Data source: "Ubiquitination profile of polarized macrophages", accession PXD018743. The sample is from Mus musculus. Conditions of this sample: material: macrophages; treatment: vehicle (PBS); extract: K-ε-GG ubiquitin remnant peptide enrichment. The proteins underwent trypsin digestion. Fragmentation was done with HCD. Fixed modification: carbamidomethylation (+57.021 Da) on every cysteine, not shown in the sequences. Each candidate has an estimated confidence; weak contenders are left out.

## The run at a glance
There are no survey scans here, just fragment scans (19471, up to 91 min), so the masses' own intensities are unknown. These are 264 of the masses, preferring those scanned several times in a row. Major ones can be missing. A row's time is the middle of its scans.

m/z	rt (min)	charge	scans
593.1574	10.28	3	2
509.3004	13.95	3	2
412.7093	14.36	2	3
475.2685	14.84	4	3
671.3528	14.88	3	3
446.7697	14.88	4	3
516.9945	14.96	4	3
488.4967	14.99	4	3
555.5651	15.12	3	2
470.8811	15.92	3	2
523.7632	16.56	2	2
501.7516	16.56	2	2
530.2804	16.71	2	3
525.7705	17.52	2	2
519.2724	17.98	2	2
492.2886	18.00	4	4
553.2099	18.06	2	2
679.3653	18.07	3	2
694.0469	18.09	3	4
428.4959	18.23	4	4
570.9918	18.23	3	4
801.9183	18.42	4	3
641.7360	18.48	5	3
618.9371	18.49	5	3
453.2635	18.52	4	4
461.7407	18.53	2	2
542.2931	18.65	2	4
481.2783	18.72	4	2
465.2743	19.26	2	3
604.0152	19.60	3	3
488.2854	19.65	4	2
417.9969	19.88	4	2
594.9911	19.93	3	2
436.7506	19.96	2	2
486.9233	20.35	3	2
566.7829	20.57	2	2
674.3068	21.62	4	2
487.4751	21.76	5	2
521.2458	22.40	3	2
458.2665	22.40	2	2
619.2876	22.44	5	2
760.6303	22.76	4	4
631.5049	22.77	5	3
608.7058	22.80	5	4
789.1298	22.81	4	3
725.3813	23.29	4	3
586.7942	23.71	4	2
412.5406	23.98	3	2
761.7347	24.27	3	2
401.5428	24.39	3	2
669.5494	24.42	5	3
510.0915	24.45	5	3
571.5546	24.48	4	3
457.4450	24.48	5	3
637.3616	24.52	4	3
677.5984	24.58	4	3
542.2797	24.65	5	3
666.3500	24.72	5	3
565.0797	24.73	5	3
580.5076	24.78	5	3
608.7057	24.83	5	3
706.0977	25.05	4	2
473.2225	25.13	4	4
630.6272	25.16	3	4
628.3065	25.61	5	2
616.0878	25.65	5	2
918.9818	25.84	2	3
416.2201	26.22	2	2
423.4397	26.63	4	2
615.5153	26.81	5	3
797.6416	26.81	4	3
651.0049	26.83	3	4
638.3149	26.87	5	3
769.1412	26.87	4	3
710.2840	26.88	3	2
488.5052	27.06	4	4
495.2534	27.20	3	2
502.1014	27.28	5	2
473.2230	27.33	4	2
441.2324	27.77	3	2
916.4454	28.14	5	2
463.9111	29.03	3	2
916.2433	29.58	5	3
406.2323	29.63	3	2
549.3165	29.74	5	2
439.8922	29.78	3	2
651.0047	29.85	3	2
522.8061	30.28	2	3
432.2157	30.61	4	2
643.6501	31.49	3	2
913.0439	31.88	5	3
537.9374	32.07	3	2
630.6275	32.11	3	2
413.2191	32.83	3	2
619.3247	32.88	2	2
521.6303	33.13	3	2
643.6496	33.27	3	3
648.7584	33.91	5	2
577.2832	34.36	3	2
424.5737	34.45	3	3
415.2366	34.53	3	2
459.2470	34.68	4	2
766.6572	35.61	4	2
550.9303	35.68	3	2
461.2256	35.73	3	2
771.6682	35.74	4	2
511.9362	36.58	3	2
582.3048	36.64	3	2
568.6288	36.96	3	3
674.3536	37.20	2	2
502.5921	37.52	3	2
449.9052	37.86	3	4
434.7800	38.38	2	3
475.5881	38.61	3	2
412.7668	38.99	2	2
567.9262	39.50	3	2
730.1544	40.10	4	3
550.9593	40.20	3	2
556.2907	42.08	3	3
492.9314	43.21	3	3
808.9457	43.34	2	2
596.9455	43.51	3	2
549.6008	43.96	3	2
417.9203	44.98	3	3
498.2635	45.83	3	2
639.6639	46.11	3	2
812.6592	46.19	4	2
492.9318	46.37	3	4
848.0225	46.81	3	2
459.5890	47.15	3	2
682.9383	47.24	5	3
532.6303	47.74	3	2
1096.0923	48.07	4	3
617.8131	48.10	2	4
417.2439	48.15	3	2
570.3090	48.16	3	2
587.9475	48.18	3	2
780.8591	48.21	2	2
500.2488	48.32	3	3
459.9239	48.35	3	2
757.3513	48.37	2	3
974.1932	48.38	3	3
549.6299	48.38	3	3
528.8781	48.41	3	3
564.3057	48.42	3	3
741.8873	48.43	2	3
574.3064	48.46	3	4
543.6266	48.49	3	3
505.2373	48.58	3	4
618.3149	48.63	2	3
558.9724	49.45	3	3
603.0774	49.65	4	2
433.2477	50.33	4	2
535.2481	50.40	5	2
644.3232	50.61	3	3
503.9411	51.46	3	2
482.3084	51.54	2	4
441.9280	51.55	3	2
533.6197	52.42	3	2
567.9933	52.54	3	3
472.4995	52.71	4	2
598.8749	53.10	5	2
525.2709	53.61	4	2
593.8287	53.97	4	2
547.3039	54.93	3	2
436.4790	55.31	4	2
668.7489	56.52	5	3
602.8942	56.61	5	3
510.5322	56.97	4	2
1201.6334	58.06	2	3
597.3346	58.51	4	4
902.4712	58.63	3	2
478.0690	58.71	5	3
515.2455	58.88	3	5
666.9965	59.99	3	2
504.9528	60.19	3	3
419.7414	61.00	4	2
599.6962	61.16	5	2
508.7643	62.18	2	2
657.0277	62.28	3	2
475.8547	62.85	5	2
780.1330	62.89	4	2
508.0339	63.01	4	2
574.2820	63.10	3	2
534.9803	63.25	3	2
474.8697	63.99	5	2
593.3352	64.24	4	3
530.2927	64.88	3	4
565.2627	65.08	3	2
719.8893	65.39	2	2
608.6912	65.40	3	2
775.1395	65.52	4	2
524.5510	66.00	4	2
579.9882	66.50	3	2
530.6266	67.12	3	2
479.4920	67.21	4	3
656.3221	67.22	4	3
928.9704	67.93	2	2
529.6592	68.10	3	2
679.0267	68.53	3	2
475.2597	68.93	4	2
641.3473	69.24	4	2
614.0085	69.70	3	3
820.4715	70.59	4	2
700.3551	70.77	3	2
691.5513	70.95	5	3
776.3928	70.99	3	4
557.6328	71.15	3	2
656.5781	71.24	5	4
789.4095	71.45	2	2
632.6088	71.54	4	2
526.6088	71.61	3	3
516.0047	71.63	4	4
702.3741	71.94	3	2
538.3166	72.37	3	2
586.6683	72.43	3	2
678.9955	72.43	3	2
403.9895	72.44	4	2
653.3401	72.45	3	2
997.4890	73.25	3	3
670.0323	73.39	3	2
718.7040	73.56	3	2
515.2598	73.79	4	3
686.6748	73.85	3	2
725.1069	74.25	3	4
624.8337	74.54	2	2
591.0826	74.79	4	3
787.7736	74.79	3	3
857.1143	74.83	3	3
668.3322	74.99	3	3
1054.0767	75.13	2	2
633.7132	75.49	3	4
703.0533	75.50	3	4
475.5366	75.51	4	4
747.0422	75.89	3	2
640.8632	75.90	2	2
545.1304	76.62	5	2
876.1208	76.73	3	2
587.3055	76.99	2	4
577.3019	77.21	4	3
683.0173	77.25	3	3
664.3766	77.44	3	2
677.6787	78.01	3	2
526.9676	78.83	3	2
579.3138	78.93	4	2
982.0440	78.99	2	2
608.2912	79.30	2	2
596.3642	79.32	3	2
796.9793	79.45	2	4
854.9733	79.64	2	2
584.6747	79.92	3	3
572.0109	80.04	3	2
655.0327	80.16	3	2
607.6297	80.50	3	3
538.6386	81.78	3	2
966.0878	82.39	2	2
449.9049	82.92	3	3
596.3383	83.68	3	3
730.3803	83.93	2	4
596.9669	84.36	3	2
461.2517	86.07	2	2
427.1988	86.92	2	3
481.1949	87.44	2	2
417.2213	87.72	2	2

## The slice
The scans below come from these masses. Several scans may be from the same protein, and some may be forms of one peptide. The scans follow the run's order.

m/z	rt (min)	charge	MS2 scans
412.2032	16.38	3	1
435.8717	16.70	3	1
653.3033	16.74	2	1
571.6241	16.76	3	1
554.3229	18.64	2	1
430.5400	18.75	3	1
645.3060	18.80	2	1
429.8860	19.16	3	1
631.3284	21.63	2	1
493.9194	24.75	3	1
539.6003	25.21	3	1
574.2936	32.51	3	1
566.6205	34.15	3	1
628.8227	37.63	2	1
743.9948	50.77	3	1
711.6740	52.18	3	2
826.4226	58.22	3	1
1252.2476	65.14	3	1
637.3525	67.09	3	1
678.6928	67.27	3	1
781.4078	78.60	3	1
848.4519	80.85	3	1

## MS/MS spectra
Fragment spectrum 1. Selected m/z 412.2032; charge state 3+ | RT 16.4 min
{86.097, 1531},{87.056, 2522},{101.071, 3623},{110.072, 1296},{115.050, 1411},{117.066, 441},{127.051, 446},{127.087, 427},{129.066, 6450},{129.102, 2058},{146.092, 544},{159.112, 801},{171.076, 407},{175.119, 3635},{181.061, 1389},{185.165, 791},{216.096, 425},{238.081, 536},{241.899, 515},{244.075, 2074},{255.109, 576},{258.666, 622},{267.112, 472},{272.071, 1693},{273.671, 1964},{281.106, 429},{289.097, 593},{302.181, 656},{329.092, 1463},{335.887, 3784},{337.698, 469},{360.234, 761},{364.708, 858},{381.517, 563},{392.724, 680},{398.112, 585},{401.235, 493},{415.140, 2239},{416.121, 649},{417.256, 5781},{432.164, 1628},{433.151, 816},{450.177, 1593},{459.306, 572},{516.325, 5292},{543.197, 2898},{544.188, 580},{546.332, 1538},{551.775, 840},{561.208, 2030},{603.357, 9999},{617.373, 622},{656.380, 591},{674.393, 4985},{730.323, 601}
What it could be:
  QCGSQASVK[GG]R	high, 99%
Source protein: Conserved oligomeric Golgi complex subunit 2 (Cog2, Q921L5)
Labelled peaks:
a1 101.07
y1 175.12
int(SQ) 216.10
y3^2+ 258.67
b2-NH3 272.07
b2 289.10
y4^2+ 302.18
b3-NH3 329.09
y5^2+ 337.70
y6-H2O^2+ 392.72
b4-H2O 415.14
b4-NH3 416.12
y2 417.26
b4 433.15
y3 516.33
b5-H2O 543.20
b5-NH3 544.19
b5 561.21
y4 603.36
y5-H2O 656.38
y5 674.39

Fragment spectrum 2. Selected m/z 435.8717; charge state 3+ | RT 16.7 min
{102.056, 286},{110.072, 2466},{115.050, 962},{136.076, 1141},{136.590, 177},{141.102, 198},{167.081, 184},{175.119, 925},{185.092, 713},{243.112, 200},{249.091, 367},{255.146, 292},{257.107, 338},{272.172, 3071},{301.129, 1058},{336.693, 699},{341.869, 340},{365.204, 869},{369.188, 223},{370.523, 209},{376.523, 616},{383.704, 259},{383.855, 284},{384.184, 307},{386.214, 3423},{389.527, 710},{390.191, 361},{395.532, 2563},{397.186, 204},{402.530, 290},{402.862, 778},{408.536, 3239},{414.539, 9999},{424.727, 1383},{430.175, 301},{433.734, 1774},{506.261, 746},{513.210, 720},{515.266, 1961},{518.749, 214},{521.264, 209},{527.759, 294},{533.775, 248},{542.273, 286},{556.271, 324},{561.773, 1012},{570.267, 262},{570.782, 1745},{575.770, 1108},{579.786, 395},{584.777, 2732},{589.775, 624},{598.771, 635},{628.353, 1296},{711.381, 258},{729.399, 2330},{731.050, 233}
What it could be:
  M[Oxidation]EYHTK[GG]NPR	high, 99%
Source protein: Huntingtin-interacting protein 1 (Hip1, Q8VD75)
Labelled peaks:
E immonium 102.06
H immonium 110.07
Y immonium 136.08
y2^2+ 136.59
y1 175.12
a2 249.09
y2-NH3 255.15
y2 272.17
int(YH) 301.13
y5^2+ 365.20
y3-NH3 369.19
y3 386.21
p-CH4SO^3+ 414.54
y6-H2O^2+ 424.73
int(EYH) 430.18
y6^2+ 433.73
y7-H2O^2+ 506.26
b4-CH4SO 513.21
y7^2+ 515.27
y8-H2O^2+ 570.78
y8^2+ 579.79
y4 628.35
y5 729.40

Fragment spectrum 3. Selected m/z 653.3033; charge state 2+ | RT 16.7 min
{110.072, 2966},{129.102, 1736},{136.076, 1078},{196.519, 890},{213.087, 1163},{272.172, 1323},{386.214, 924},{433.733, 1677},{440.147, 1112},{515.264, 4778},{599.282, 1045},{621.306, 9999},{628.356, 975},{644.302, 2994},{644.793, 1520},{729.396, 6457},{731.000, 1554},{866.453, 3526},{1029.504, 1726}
The same neutral mass as scan 2, in a different charge state and at about the same time. The peaks in common include that scan's y2, y3, y4, y5, y6^2+ and y7^2+.
What it could be:
  M[Oxidation]EYHTK[GG]NPR	high, 99%
Source protein: Huntingtin-interacting protein 1 (Hip1, Q8VD75)
Labelled peaks:
H immonium 110.07
Y immonium 136.08
b2-CH4SO 213.09
y2 272.17
y3 386.21
y6^2+ 433.73
b3 440.15
y7^2+ 515.26
p-CH4SO^2+ 621.31
y4 628.36
p-H2O^2+ 644.30
p-NH3^2+ 644.79
y5 729.40
y6 866.45
y7 1029.50

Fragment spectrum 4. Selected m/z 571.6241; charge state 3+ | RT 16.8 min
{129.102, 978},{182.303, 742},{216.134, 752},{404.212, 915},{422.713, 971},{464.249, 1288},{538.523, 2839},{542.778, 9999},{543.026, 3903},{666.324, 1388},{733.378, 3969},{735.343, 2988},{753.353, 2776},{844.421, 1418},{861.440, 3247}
What it could be:
  VTEHQASVQSK[GG]QEK	fairly high, 90%
Source protein: Protein TALPID3 (Talpid3, E9PV87)
Labelled peaks:
y1-H2O 129.10
y3 404.21
y6-NH3^2+ 422.71
b6 666.32
y5 733.38
b7-H2O 735.34
b7 753.35
y6-NH3 844.42
y6 861.44

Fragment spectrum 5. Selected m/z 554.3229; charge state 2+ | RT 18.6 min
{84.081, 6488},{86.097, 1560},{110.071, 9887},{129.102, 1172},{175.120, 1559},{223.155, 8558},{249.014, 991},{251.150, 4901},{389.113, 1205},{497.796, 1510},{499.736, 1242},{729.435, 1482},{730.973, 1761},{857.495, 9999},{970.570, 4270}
What it could be:
  HIQQK[GG]LAR	high, 99%
Source protein: Anoctamin-10 (Ano10, Q8BH79)
Labelled peaks:
L/I immonium 86.10
H immonium 110.07
y1 175.12
a2 223.16
b2 251.15
y5 729.44
y6 857.50
y7 970.57

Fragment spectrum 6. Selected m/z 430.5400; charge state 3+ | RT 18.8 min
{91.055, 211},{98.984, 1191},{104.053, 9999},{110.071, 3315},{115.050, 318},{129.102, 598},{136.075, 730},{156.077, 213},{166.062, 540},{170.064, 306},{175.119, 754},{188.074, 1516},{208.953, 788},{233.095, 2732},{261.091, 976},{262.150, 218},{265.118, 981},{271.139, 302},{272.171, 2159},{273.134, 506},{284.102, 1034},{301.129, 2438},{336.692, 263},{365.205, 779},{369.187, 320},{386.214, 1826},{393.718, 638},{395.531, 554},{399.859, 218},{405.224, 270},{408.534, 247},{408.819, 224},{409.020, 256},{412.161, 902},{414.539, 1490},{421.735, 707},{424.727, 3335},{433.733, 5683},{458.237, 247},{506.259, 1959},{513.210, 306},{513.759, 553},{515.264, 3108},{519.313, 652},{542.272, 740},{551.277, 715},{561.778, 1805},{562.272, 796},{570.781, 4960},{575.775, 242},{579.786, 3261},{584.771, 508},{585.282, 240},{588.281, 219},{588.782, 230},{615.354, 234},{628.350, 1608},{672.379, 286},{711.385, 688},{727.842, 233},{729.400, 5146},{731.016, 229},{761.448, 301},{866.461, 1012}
Against scan 3, the neutral mass is about 15.99 Da lighter. The peaks in common include that scan's y2, y3, y4, y5, y6, y6^2+ and y7^2+.
What it could be:
  MEYHTK[GG]NPR	high, 99%
Source protein: Huntingtin-interacting protein 1 (Hip1, Q8VD75)
Labelled peaks:
M immonium 104.05
H immonium 110.07
Y immonium 136.08
y1 175.12
a2 233.10
b2 261.09
y2 272.17
int(YH-CO) 273.13
int(YH) 301.13
y5^2+ 365.21
y3-NH3 369.19
y3 386.21
y6-H2O^2+ 424.73
y6^2+ 433.73
int(TK[GG]N) 458.24
y7-H2O^2+ 506.26
y7^2+ 515.26
y8-H2O^2+ 570.78
y8^2+ 579.79
y4 628.35
y5-H2O 711.39
y5 729.40
y6 866.46

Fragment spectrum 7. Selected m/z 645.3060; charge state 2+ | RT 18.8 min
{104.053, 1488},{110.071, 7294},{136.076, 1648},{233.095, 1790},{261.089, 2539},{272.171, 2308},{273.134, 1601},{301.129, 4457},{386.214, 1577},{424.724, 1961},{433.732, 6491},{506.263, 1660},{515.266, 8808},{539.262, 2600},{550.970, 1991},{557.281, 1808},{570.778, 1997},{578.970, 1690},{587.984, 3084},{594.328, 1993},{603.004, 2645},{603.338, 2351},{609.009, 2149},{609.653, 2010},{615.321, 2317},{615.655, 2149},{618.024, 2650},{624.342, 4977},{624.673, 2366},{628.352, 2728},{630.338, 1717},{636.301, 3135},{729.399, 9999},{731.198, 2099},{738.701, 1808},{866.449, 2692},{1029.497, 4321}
The same neutral mass as scan 6, at another charge and at about the same time. The peaks in common include that scan's b2, y2, y3, y4, y5, y6, y6^2+ and y7^2+.
What it could be:
  MEYHTK[GG]NPR	high, 99%
Source protein: Huntingtin-interacting protein 1 (Hip1, Q8VD75)
Labelled peaks:
M immonium 104.05
H immonium 110.07
Y immonium 136.08
a2 233.10
b2 261.09
y2 272.17
int(YH-CO) 273.13
int(YH) 301.13
y3 386.21
y6-H2O^2+ 424.72
y6^2+ 433.73
y7-H2O^2+ 506.26
y7^2+ 515.27
y8-H2O^2+ 570.78
y4 628.35
p-H2O^2+ 636.30
y5 729.40
y6 866.45

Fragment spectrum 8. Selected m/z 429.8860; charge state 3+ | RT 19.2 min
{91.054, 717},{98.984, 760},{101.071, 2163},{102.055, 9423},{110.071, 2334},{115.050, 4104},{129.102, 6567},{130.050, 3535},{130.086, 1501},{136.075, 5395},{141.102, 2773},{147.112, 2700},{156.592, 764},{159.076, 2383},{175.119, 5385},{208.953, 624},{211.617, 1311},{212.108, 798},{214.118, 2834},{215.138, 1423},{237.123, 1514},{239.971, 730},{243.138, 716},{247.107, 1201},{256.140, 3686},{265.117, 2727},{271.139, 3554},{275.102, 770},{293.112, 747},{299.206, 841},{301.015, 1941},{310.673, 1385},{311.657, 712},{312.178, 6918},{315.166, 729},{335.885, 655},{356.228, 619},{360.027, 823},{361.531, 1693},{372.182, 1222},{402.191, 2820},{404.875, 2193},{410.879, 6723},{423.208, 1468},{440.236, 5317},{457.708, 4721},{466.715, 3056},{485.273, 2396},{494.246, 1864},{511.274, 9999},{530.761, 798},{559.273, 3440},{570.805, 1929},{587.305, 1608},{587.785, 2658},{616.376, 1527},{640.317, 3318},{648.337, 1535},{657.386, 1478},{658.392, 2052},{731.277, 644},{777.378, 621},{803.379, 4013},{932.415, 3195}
What it could be:
  LK[GG]EYEAQHR	high, 99%
Source protein: SAM and SH3 domain-containing protein 1 (Sash1, P59808)
Labelled peaks:
Q immonium 101.07
E immonium 102.06
H immonium 110.07
Y immonium 136.08
y2^2+ 156.59
y1 175.12
y3-NH3^2+ 212.11
b3^2+ 243.14
y4^2+ 256.14
int(EY-CO) 265.12
int(EY-H2O) 275.10
int(EY) 293.11
y5-H2O^2+ 311.66
y2 312.18
b2 356.23
y6^2+ 402.19
y3-NH3 423.21
y3 440.24
y7-H2O^2+ 457.71
y7^2+ 466.72
b3 485.27
y4-NH3 494.25
y4 511.27
y8^2+ 587.79
y5 640.32
b4 648.34
b5 777.38
y6 803.38
y7 932.42

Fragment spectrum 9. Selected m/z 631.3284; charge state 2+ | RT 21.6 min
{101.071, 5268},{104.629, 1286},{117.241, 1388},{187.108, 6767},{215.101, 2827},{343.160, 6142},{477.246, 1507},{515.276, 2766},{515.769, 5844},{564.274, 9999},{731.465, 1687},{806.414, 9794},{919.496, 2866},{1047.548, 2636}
What it could be:
  DVQIK[GG]SSSQR	high, 99%
Source protein: F-box only protein 5 (Fbxo5, Q7TSG3)
Labelled peaks:
Q immonium 101.07
a2 187.11
b2 215.10
b3 343.16
y4 477.25
y8-H2O^2+ 515.28
y8-NH3^2+ 515.77
y5 564.27
y6 806.41
y7 919.50
y8 1047.55

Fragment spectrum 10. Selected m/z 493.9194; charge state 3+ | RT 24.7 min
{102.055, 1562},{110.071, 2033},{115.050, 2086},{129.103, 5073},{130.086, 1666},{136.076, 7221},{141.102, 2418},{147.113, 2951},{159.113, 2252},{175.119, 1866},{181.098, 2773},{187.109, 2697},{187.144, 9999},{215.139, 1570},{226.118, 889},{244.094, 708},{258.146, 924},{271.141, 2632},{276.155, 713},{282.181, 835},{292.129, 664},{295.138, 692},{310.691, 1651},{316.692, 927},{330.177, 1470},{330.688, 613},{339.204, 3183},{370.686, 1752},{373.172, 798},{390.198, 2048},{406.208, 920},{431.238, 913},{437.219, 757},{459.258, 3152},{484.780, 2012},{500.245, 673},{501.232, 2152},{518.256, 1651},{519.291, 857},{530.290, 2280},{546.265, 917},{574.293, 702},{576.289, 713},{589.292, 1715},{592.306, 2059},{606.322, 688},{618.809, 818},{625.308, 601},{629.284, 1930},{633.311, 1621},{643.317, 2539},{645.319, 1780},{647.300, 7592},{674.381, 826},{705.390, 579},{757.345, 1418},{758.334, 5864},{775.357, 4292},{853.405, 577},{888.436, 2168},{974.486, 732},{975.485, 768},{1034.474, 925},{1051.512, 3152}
What it could be:
  VSK[GG]YIQEQNEK	high, 99%
Source protein: Golgin subfamily A member 7 (Golga7, Q91W53)
Labelled peaks:
E immonium 102.06
y1-H2O 129.10
y1-NH3 130.09
Y immonium 136.08
y1 147.11
a2 159.11
b2 187.11
int(NE) 244.09
y2-H2O 258.15
y2 276.16
int(SK[GG]) 330.18
y3-NH3 373.17
y3 390.20
int(K[GG]Y) 406.21
y4-H2O 500.25
y4-NH3 501.23
y4 518.26
int(K[GG]YI) 519.29
b4-H2O 574.29
b4 592.31
int(SK[GG]YI) 606.32
y5-H2O 629.28
y5 647.30
b5 705.39
y6-H2O 757.35
y6-NH3 758.33
y6 775.36
y7 888.44
y8-NH3 1034.47
y8 1051.51

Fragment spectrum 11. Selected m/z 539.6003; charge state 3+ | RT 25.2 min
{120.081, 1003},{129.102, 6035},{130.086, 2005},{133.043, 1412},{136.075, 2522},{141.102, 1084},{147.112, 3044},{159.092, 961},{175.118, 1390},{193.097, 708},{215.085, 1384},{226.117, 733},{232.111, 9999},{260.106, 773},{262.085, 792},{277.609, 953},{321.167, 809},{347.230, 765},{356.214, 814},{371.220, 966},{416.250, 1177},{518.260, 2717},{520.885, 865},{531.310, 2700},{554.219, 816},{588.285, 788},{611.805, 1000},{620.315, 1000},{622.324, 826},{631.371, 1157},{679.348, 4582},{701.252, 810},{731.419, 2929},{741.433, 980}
What it could be: unidentified

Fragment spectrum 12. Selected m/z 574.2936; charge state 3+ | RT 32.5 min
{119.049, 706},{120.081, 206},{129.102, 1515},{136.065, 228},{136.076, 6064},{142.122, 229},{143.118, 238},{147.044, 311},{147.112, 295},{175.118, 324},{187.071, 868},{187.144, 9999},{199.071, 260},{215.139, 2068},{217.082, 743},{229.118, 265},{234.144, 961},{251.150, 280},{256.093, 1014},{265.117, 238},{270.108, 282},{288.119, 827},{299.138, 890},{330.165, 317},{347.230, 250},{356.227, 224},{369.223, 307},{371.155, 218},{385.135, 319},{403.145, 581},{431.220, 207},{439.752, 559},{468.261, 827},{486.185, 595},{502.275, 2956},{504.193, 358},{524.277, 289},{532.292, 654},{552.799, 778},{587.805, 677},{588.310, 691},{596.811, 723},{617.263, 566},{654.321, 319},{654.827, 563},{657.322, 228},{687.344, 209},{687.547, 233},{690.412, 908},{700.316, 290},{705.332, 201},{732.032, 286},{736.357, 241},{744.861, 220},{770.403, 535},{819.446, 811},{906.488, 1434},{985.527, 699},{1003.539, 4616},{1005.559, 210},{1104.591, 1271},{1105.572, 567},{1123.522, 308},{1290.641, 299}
What it could be:
  TLDTGETPSETK[GG]ISK	high, 99%
Source protein: CCR4-NOT transcription complex subunit 11 (Cnot11, Q9CWN7)
Labelled peaks:
y1-H2O 129.10
y1 147.11
int(GE) 187.07
a2 187.14
int(DT-H2O) 199.07
b2 215.14
int(DT) 217.08
int(LD) 229.12
y2 234.14
int(TGE-H2O) 270.11
int(TGE) 288.12
b3 330.17
y3 347.23
int(K[GG]I) 356.23
int(DTGE) 403.15
b4 431.22
y8^2+ 502.28
y9^2+ 552.80
int(PSETK[GG]) 657.32
y12-H2O^2+ 687.34
y5 690.41
b7-H2O 700.32
y13-H2O^2+ 744.86
int(PSETK[GG]I) 770.40
y6 819.45
y7 906.49
y8-H2O 985.53
y8 1003.54
y9 1104.59
y11 1290.64

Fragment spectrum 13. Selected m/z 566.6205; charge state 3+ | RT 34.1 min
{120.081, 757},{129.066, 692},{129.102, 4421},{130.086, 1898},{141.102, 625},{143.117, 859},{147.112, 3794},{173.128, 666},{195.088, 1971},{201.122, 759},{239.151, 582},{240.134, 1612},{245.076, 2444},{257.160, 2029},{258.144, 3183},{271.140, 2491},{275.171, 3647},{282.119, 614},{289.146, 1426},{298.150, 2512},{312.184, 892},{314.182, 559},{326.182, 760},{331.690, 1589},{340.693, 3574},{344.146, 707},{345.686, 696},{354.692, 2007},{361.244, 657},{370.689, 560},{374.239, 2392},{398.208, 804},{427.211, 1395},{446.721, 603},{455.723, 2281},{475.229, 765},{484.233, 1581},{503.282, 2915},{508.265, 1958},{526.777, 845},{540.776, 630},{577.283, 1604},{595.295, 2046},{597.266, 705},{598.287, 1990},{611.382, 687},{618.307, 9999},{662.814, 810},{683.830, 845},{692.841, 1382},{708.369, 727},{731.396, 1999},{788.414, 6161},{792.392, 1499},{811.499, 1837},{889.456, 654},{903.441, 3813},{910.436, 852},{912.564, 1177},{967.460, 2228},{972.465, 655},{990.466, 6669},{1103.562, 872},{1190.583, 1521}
What it could be:
  AK[GG]GHSLSDGLDEVQK	high, 99%
Source protein: Metaxin-2 (Mtx2, O88441)
Labelled peaks:
y1-H2O 129.10
y1-NH3 130.09
y1 147.11
int(SL-CO) 173.13
int(GH) 195.09
int(SL) 201.12
int(DE) 245.08
y2-H2O 257.16
y2-NH3 258.14
y2 275.17
int(GHS) 282.12
b5-H2O^2+ 289.15
b5^2+ 298.15
b2 314.18
int(DEV) 344.15
b6-H2O^2+ 345.69
b6^2+ 354.69
y3 374.24
b7^2+ 398.21
b8-H2O^2+ 446.72
b8^2+ 455.72
b9-H2O^2+ 475.23
b9^2+ 484.23
y4 503.28
b4 508.27
b10^2+ 540.78
b5-H2O 577.28
b5 595.30
b11^2+ 598.29
y5 618.31
b12^2+ 662.81
y13-H2O^2+ 683.83
y13^2+ 692.84
b6 708.37
y6 731.40
y7 788.41
y8 903.44
b8 910.44
b9 967.46
y9-H2O 972.47
y9 990.47
y10 1103.56
y11 1190.58

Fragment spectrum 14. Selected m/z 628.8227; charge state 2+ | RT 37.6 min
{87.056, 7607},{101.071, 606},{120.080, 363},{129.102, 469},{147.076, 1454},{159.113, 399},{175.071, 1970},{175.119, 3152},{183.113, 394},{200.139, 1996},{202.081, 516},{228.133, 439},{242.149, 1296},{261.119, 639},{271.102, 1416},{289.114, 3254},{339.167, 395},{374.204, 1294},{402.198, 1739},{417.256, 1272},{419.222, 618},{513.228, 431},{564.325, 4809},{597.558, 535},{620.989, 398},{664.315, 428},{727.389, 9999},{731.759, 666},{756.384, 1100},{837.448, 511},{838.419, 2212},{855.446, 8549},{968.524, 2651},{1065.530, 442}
What it could be:
  SSNLQYFK[GG]R	high, 99%
Source protein: Huntingtin-interacting protein 1 (Hip1, Q8VD75)
Labelled peaks:
N immonium 87.06
Q immonium 101.07
F immonium 120.08
a2 147.08
b2 175.07
y1 175.12
int(NL-CO) 200.14
int(SN) 202.08
int(NL) 228.13
int(LQ) 242.15
a3 261.12
b3-H2O 271.10
b3 289.11
a4 374.20
b4 402.20
y2 417.26
b5-NH3 513.23
y3 564.33
y4 727.39
y5-NH3 838.42
y5 855.45
y6 968.52

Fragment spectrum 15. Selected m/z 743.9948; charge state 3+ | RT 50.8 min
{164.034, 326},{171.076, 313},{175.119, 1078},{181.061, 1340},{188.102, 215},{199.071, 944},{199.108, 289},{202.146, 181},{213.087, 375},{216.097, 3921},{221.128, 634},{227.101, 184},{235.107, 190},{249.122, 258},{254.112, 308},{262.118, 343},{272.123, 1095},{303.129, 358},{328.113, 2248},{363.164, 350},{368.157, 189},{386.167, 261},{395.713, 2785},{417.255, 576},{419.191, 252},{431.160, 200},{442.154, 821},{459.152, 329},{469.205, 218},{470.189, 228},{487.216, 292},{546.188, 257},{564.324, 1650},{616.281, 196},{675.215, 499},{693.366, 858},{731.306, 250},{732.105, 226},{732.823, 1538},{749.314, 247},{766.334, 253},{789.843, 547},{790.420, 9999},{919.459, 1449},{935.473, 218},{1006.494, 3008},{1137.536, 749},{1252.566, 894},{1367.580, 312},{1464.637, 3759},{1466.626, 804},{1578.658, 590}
What it could be:
  SQSTTFNPDDMSEPEFK[GG]R	high, 99%
Source protein: Liprin-beta-1 (Ppfibp1, Q8C8U0)
Labelled peaks:
y1 175.12
a2 188.10
b2-NH3 199.07
int(EP-CO) 199.11
int(PD) 213.09
b2 216.10
int(TF-CO) 221.13
int(EP) 227.10
int(TF) 249.12
int(FN) 262.12
b3 303.13
int(PDD) 328.11
int(TFN) 363.16
b4-H2O 386.17
y5^2+ 395.71
y2 417.26
int(NPDD) 442.15
int(PDDM) 459.15
b5-H2O 487.22
int(PDDMS) 546.19
y3 564.32
y4 693.37
y11^2+ 732.82
b7-NH3 749.31
b7 766.33
y12^2+ 789.84
y5 790.42
y6 919.46
y7 1006.49
y8 1137.54
y9 1252.57
y10 1367.58
y11 1464.64

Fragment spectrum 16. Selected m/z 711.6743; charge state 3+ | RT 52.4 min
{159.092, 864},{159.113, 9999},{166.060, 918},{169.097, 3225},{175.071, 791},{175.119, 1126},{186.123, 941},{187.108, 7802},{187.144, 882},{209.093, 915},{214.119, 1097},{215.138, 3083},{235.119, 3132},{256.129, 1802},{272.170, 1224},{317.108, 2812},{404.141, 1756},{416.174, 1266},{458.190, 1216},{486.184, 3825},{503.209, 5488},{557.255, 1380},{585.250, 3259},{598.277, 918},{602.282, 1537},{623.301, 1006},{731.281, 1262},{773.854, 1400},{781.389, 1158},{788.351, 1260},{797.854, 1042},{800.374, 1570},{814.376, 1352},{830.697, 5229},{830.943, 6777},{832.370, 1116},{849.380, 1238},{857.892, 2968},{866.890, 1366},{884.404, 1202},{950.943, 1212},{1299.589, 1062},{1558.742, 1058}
What it could be:
  VSSDNVADLHDK[GG]YSSVSVP	fairly high, 90%
Source protein: Proteasome subunit beta type-5 (Psmb5, O55234)
Labelled peaks:
a2 159.11
b2-H2O 169.10
int(SS) 175.07
int(NV-CO) 186.12
b2 187.11
int(NV) 214.12
y2 215.14
b3-H2O 256.13
int(SDN) 317.11
int(SSDN) 404.14
int(SDNV) 416.17
b5-NH3 486.18
b5 503.21
b6-NH3 585.25
b6 602.28
b8 788.35
b14-H2O^2+ 814.38
b15-H2O^2+ 857.89
b15^2+ 866.89
b9-NH3 884.40
b17-H2O^2+ 950.94
b13 1558.74

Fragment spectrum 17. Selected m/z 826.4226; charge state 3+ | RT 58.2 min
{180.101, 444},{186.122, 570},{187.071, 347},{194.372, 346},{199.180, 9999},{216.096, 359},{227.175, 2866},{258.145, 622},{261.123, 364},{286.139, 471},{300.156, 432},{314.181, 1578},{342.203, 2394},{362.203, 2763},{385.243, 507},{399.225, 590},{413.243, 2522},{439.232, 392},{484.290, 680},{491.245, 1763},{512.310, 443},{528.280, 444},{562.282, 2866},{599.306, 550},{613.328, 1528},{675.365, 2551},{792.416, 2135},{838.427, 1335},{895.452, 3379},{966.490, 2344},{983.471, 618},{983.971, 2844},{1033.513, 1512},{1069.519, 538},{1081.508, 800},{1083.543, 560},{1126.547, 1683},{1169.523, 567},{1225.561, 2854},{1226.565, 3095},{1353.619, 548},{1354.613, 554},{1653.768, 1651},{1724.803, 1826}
What it could be:
  IIDAVK[GG]AGLEQGSDAGYLAESQK	high, 99%
Source protein: Trifunctional enzyme subunit alpha, mitochondrial (Hadha, Q8BMS1)
Labelled peaks:
int(DA) 187.07
a2 199.18
int(SQ) 216.10
b2 227.18
y2-NH3 258.15
int(DAV) 286.14
int(IDA) 300.16
int(K[GG]A) 314.18
b3 342.20
y3 362.20
a4 385.24
int(IDAV) 399.23
b4 413.24
y8-H2O^2+ 439.23
int(AVK[GG]A) 484.29
y4 491.25
b5 512.31
int(DAVK[GG]) 528.28
y5 562.28
y6 675.37
y7 838.43
y8 895.45
y9 966.49
y18^2+ 983.47
y10 1081.51
y12 1225.56
y12 isotope 1226.57
y13 1353.62
y13 isotope 1354.61

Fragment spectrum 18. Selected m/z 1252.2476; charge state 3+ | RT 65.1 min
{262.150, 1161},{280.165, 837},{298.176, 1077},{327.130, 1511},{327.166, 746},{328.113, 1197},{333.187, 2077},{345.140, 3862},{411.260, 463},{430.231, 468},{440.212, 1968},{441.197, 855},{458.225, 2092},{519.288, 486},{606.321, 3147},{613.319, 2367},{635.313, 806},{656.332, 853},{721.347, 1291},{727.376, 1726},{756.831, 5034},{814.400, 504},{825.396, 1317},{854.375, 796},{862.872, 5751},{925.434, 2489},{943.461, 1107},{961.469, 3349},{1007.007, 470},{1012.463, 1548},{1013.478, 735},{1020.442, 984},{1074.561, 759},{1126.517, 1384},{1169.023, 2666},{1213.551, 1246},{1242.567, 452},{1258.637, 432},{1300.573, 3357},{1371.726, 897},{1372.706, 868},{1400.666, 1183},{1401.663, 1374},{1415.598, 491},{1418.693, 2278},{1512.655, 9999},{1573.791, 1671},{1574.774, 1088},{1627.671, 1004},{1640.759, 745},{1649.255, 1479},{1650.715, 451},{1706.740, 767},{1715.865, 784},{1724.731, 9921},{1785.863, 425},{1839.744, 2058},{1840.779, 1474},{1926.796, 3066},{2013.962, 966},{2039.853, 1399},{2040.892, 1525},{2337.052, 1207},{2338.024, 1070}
What it could be:
  QSELPTQSK[GG]ASFPSILSDPDPDSSNSGFDSSVASR	high, 99%
Source protein: CCR4-NOT transcription complex subunit 11 (Cnot11, Q9CWN7)
Labelled peaks:
y2 262.15
int(PSI-H2O) 280.17
int(PSI) 298.18
b3-H2O 327.13
int(PTQ) 327.17
b3-NH3 328.11
y3 333.19
b3 345.14
int(PSIL) 411.26
a4 430.23
b4-H2O 440.21
b4-NH3 441.20
b4 458.23
y5 519.29
y6 606.32
int(PSILSD) 613.32
b6 656.33
y7 721.35
int(PTQSK[GG]A) 727.38
y15^2+ 756.83
b8-NH3 854.38
y17^2+ 862.87
y9 925.43
b18-H2O^2+ 1007.01
y10 1012.46
y20^2+ 1020.44
y11 1126.52
y23^2+ 1169.02
y12 1213.55
y24^2+ 1242.57
y13 1300.57
b12-H2O 1400.67
b12-NH3 1401.66
y14 1415.60
b12 1418.69
y15 1512.66
y16 1627.67
y31-NH3^2+ 1640.76
y31^2+ 1649.26
y17-H2O 1706.74
b15 1715.87
y17 1724.73
y18 1839.74
y19 1926.80
b18-NH3 2013.96
y20 2039.85
y23 2337.05

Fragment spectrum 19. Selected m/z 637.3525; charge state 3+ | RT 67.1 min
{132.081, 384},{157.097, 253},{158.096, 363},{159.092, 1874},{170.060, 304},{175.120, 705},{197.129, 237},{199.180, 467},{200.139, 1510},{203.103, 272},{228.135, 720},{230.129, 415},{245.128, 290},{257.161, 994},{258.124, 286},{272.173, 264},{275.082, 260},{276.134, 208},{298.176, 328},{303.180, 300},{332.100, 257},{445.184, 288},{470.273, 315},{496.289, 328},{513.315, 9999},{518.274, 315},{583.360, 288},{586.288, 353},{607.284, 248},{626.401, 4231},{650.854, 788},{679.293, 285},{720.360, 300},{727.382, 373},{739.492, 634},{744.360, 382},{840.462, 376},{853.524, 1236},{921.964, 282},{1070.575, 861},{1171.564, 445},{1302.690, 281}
What it could be:
  WAGK[GG]GLLGCNIIPLQR	high, 99%
Source protein: 26S proteasome non-ATPase regulatory subunit 9 (Psmd9, Q9CR00)
Labelled peaks:
W immonium 159.09
y1 175.12
int(NI-CO) 200.14
int(NI) 228.14
a2 230.13
y4^2+ 257.16
b2 258.12
int(CN) 275.08
y2 303.18
int(GCN) 332.10
int(LGCN) 445.18
int(GK[GG]GL) 470.27
y4-NH3 496.29
y4 513.32
b10^2+ 586.29
y5 626.40
b6 727.38
y6 739.49
b7 840.46
y7 853.52
y9 1070.58
b10 1171.56

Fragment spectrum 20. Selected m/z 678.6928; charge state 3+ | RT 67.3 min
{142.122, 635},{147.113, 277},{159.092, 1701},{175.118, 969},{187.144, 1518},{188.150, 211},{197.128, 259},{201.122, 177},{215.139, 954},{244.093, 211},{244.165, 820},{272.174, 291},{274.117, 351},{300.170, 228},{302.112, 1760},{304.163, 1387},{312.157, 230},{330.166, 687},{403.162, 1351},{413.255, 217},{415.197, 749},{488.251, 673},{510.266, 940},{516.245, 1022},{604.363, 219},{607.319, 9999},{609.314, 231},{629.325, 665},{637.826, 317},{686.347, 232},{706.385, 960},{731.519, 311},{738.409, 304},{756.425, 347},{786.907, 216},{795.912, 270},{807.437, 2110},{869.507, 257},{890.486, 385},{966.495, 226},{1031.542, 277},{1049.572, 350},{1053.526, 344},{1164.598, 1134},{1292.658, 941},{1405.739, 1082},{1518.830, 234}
What it could be:
  ITDWILQDK[GG]TVPSFTR	high, 99%
Source protein: Antigen peptide transporter 1 (Tap1, P21958)
Labelled peaks:
W immonium 159.09
y1 175.12
a2 187.14
b2-H2O 197.13
int(TV) 201.12
b2 215.14
int(QD) 244.09
int(WI-CO) 272.17
int(DW-CO) 274.12
int(WI) 300.17
int(DW) 302.11
y5^2+ 304.16
b3-H2O 312.16
b3 330.17
int(TDW) 403.16
int(WIL) 413.26
int(DWI) 415.20
a4 488.25
y4 510.27
b4 516.25
y5 607.32
b5 629.33
y10-H2O^2+ 637.83
y6 706.39
y7 807.44
y8 1049.57
y9 1164.60
y10 1292.66
y11 1405.74
y12 1518.83

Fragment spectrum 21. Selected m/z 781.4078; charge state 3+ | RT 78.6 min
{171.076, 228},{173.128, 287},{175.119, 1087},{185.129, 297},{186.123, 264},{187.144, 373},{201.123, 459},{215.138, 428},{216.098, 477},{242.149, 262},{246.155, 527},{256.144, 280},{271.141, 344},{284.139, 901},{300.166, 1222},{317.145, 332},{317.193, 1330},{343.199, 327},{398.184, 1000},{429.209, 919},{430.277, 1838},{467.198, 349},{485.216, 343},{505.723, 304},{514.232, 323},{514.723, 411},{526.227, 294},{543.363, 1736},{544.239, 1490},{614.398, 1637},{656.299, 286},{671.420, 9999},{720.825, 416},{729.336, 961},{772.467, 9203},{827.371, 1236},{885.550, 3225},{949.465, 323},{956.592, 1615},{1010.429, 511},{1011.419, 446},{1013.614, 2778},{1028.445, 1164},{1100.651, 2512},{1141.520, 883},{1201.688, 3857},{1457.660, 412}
What it could be:
  GK[GG]EDPWNSITSGALTGAILAAR	high, 99%
Source protein: Mitochondrial import inner membrane translocase subunit Tim17-A (Timm17a, Q9Z0V8)
Labelled peaks:
int(SI-CO) 173.13
y1 175.12
int(AL) 185.13
int(IT-CO) 187.14
int(SI) 201.12
int(IT) 215.14
int(SGA) 216.10
int(GAL) 242.15
y2 246.16
int(PW-CO) 256.14
int(PW) 284.14
b2 300.17
int(TSGA) 317.15
y3 317.19
int(GALT) 343.20
int(PWN) 398.18
b3 429.21
y4 430.28
int(PWNS) 485.22
b8-H2O^2+ 505.72
b8^2+ 514.72
b4-H2O 526.23
y5 543.36
b4 544.24
y6 614.40
b11-H2O^2+ 656.30
y7 671.42
b13-NH3^2+ 720.83
b13^2+ 729.34
y8 772.47
b6 827.37
y9 885.55
y10 956.59
b8-H2O 1010.43
b8-NH3 1011.42
y11 1013.61
b8 1028.45
y12 1100.65
b9 1141.52
y13 1201.69
b13 1457.66

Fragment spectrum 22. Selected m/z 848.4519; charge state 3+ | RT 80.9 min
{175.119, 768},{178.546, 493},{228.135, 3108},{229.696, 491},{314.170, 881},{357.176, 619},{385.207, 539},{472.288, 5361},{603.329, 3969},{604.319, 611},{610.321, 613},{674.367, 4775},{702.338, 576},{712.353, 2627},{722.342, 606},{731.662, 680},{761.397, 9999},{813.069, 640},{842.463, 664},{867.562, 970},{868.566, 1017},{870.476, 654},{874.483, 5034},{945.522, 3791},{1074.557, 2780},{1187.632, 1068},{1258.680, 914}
What it could be:
  VQESLAK[GG]STQVALEALSAMPTVR	high, 99%
Source protein: Antigen peptide transporter 1 (Tap1, P21958)
Labelled peaks:
y1 175.12
b2 228.14
int(ALE) 314.17
b3 357.18
int(ALEA) 385.21
y4 472.29
y5 603.33
b6-H2O 610.32
y6 674.37
y7 761.40
p-H2O^3+ 842.46
b7 870.48
y8 874.48
y9 945.52
y10 1074.56
y11 1187.63
y12 1258.68

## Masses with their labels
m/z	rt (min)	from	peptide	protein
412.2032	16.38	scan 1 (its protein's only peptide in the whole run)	QCGSQASVK[GG]R	Cog2 (rests on one peptide)
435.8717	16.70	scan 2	M[Oxidation]EYHTK[GG]NPR	Hip1
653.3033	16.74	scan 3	M[Oxidation]EYHTK[GG]NPR	Hip1
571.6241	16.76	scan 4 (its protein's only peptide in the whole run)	VTEHQASVQSK[GG]QEK	Talpid3 (rests on one peptide)
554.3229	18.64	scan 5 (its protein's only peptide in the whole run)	HIQQK[GG]LAR	Ano10 (rests on one peptide)
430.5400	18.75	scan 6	MEYHTK[GG]NPR	Hip1
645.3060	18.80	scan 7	MEYHTK[GG]NPR	Hip1
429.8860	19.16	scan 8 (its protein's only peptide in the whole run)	LK[GG]EYEAQHR	Sash1 (rests on one peptide)
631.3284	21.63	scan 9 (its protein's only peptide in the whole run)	DVQIK[GG]SSSQR	Fbxo5 (rests on one peptide)
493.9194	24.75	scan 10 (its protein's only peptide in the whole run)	VSK[GG]YIQEQNEK	Golga7 (rests on one peptide)
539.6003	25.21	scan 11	unknown	-
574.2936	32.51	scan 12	TLDTGETPSETK[GG]ISK	Cnot11
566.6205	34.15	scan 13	AK[GG]GHSLSDGLDEVQK	Mtx2
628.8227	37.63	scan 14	SSNLQYFK[GG]R	Hip1
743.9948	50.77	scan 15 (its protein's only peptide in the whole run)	SQSTTFNPDDMSEPEFK[GG]R	Ppfibp1 (rests on one peptide)
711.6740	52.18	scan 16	VSSDNVADLHDK[GG]YSSVSVP	Psmb5
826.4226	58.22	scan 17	IIDAVK[GG]AGLEQGSDAGYLAESQK	Hadha
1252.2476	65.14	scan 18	QSELPTQSK[GG]ASFPSILSDPDPDSSNSGFDSSVASR	Cnot11
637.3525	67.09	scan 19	WAGK[GG]GLLGCNIIPLQR	Psmd9
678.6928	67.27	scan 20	ITDWILQDK[GG]TVPSFTR	Tap1
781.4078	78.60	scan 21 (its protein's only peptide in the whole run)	GK[GG]EDPWNSITSGALTGAILAAR	Timm17a (rests on one peptide)
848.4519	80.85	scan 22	VQESLAK[GG]STQVALEALSAMPTVR	Tap1

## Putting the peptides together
- Scans 2, 3, 6, 7 and 14: 2 peptides of Huntingtin-interacting protein 1 (Hip1, Q8VD75). These scans cover residues 150-158 and 276-284 of its 1029 residues.
- Scans 12 and 18: 2 peptides of CCR4-NOT transcription complex subunit 11 (Cnot11, Q9CWN7). These scans cover residues 224-258 and 491-505 of its 505 residues.
- Scans 20 and 22: 2 peptides of Antigen peptide transporter 1 (Tap1, P21958). These scans cover residues 187-202 and 332-354 of its 724 residues.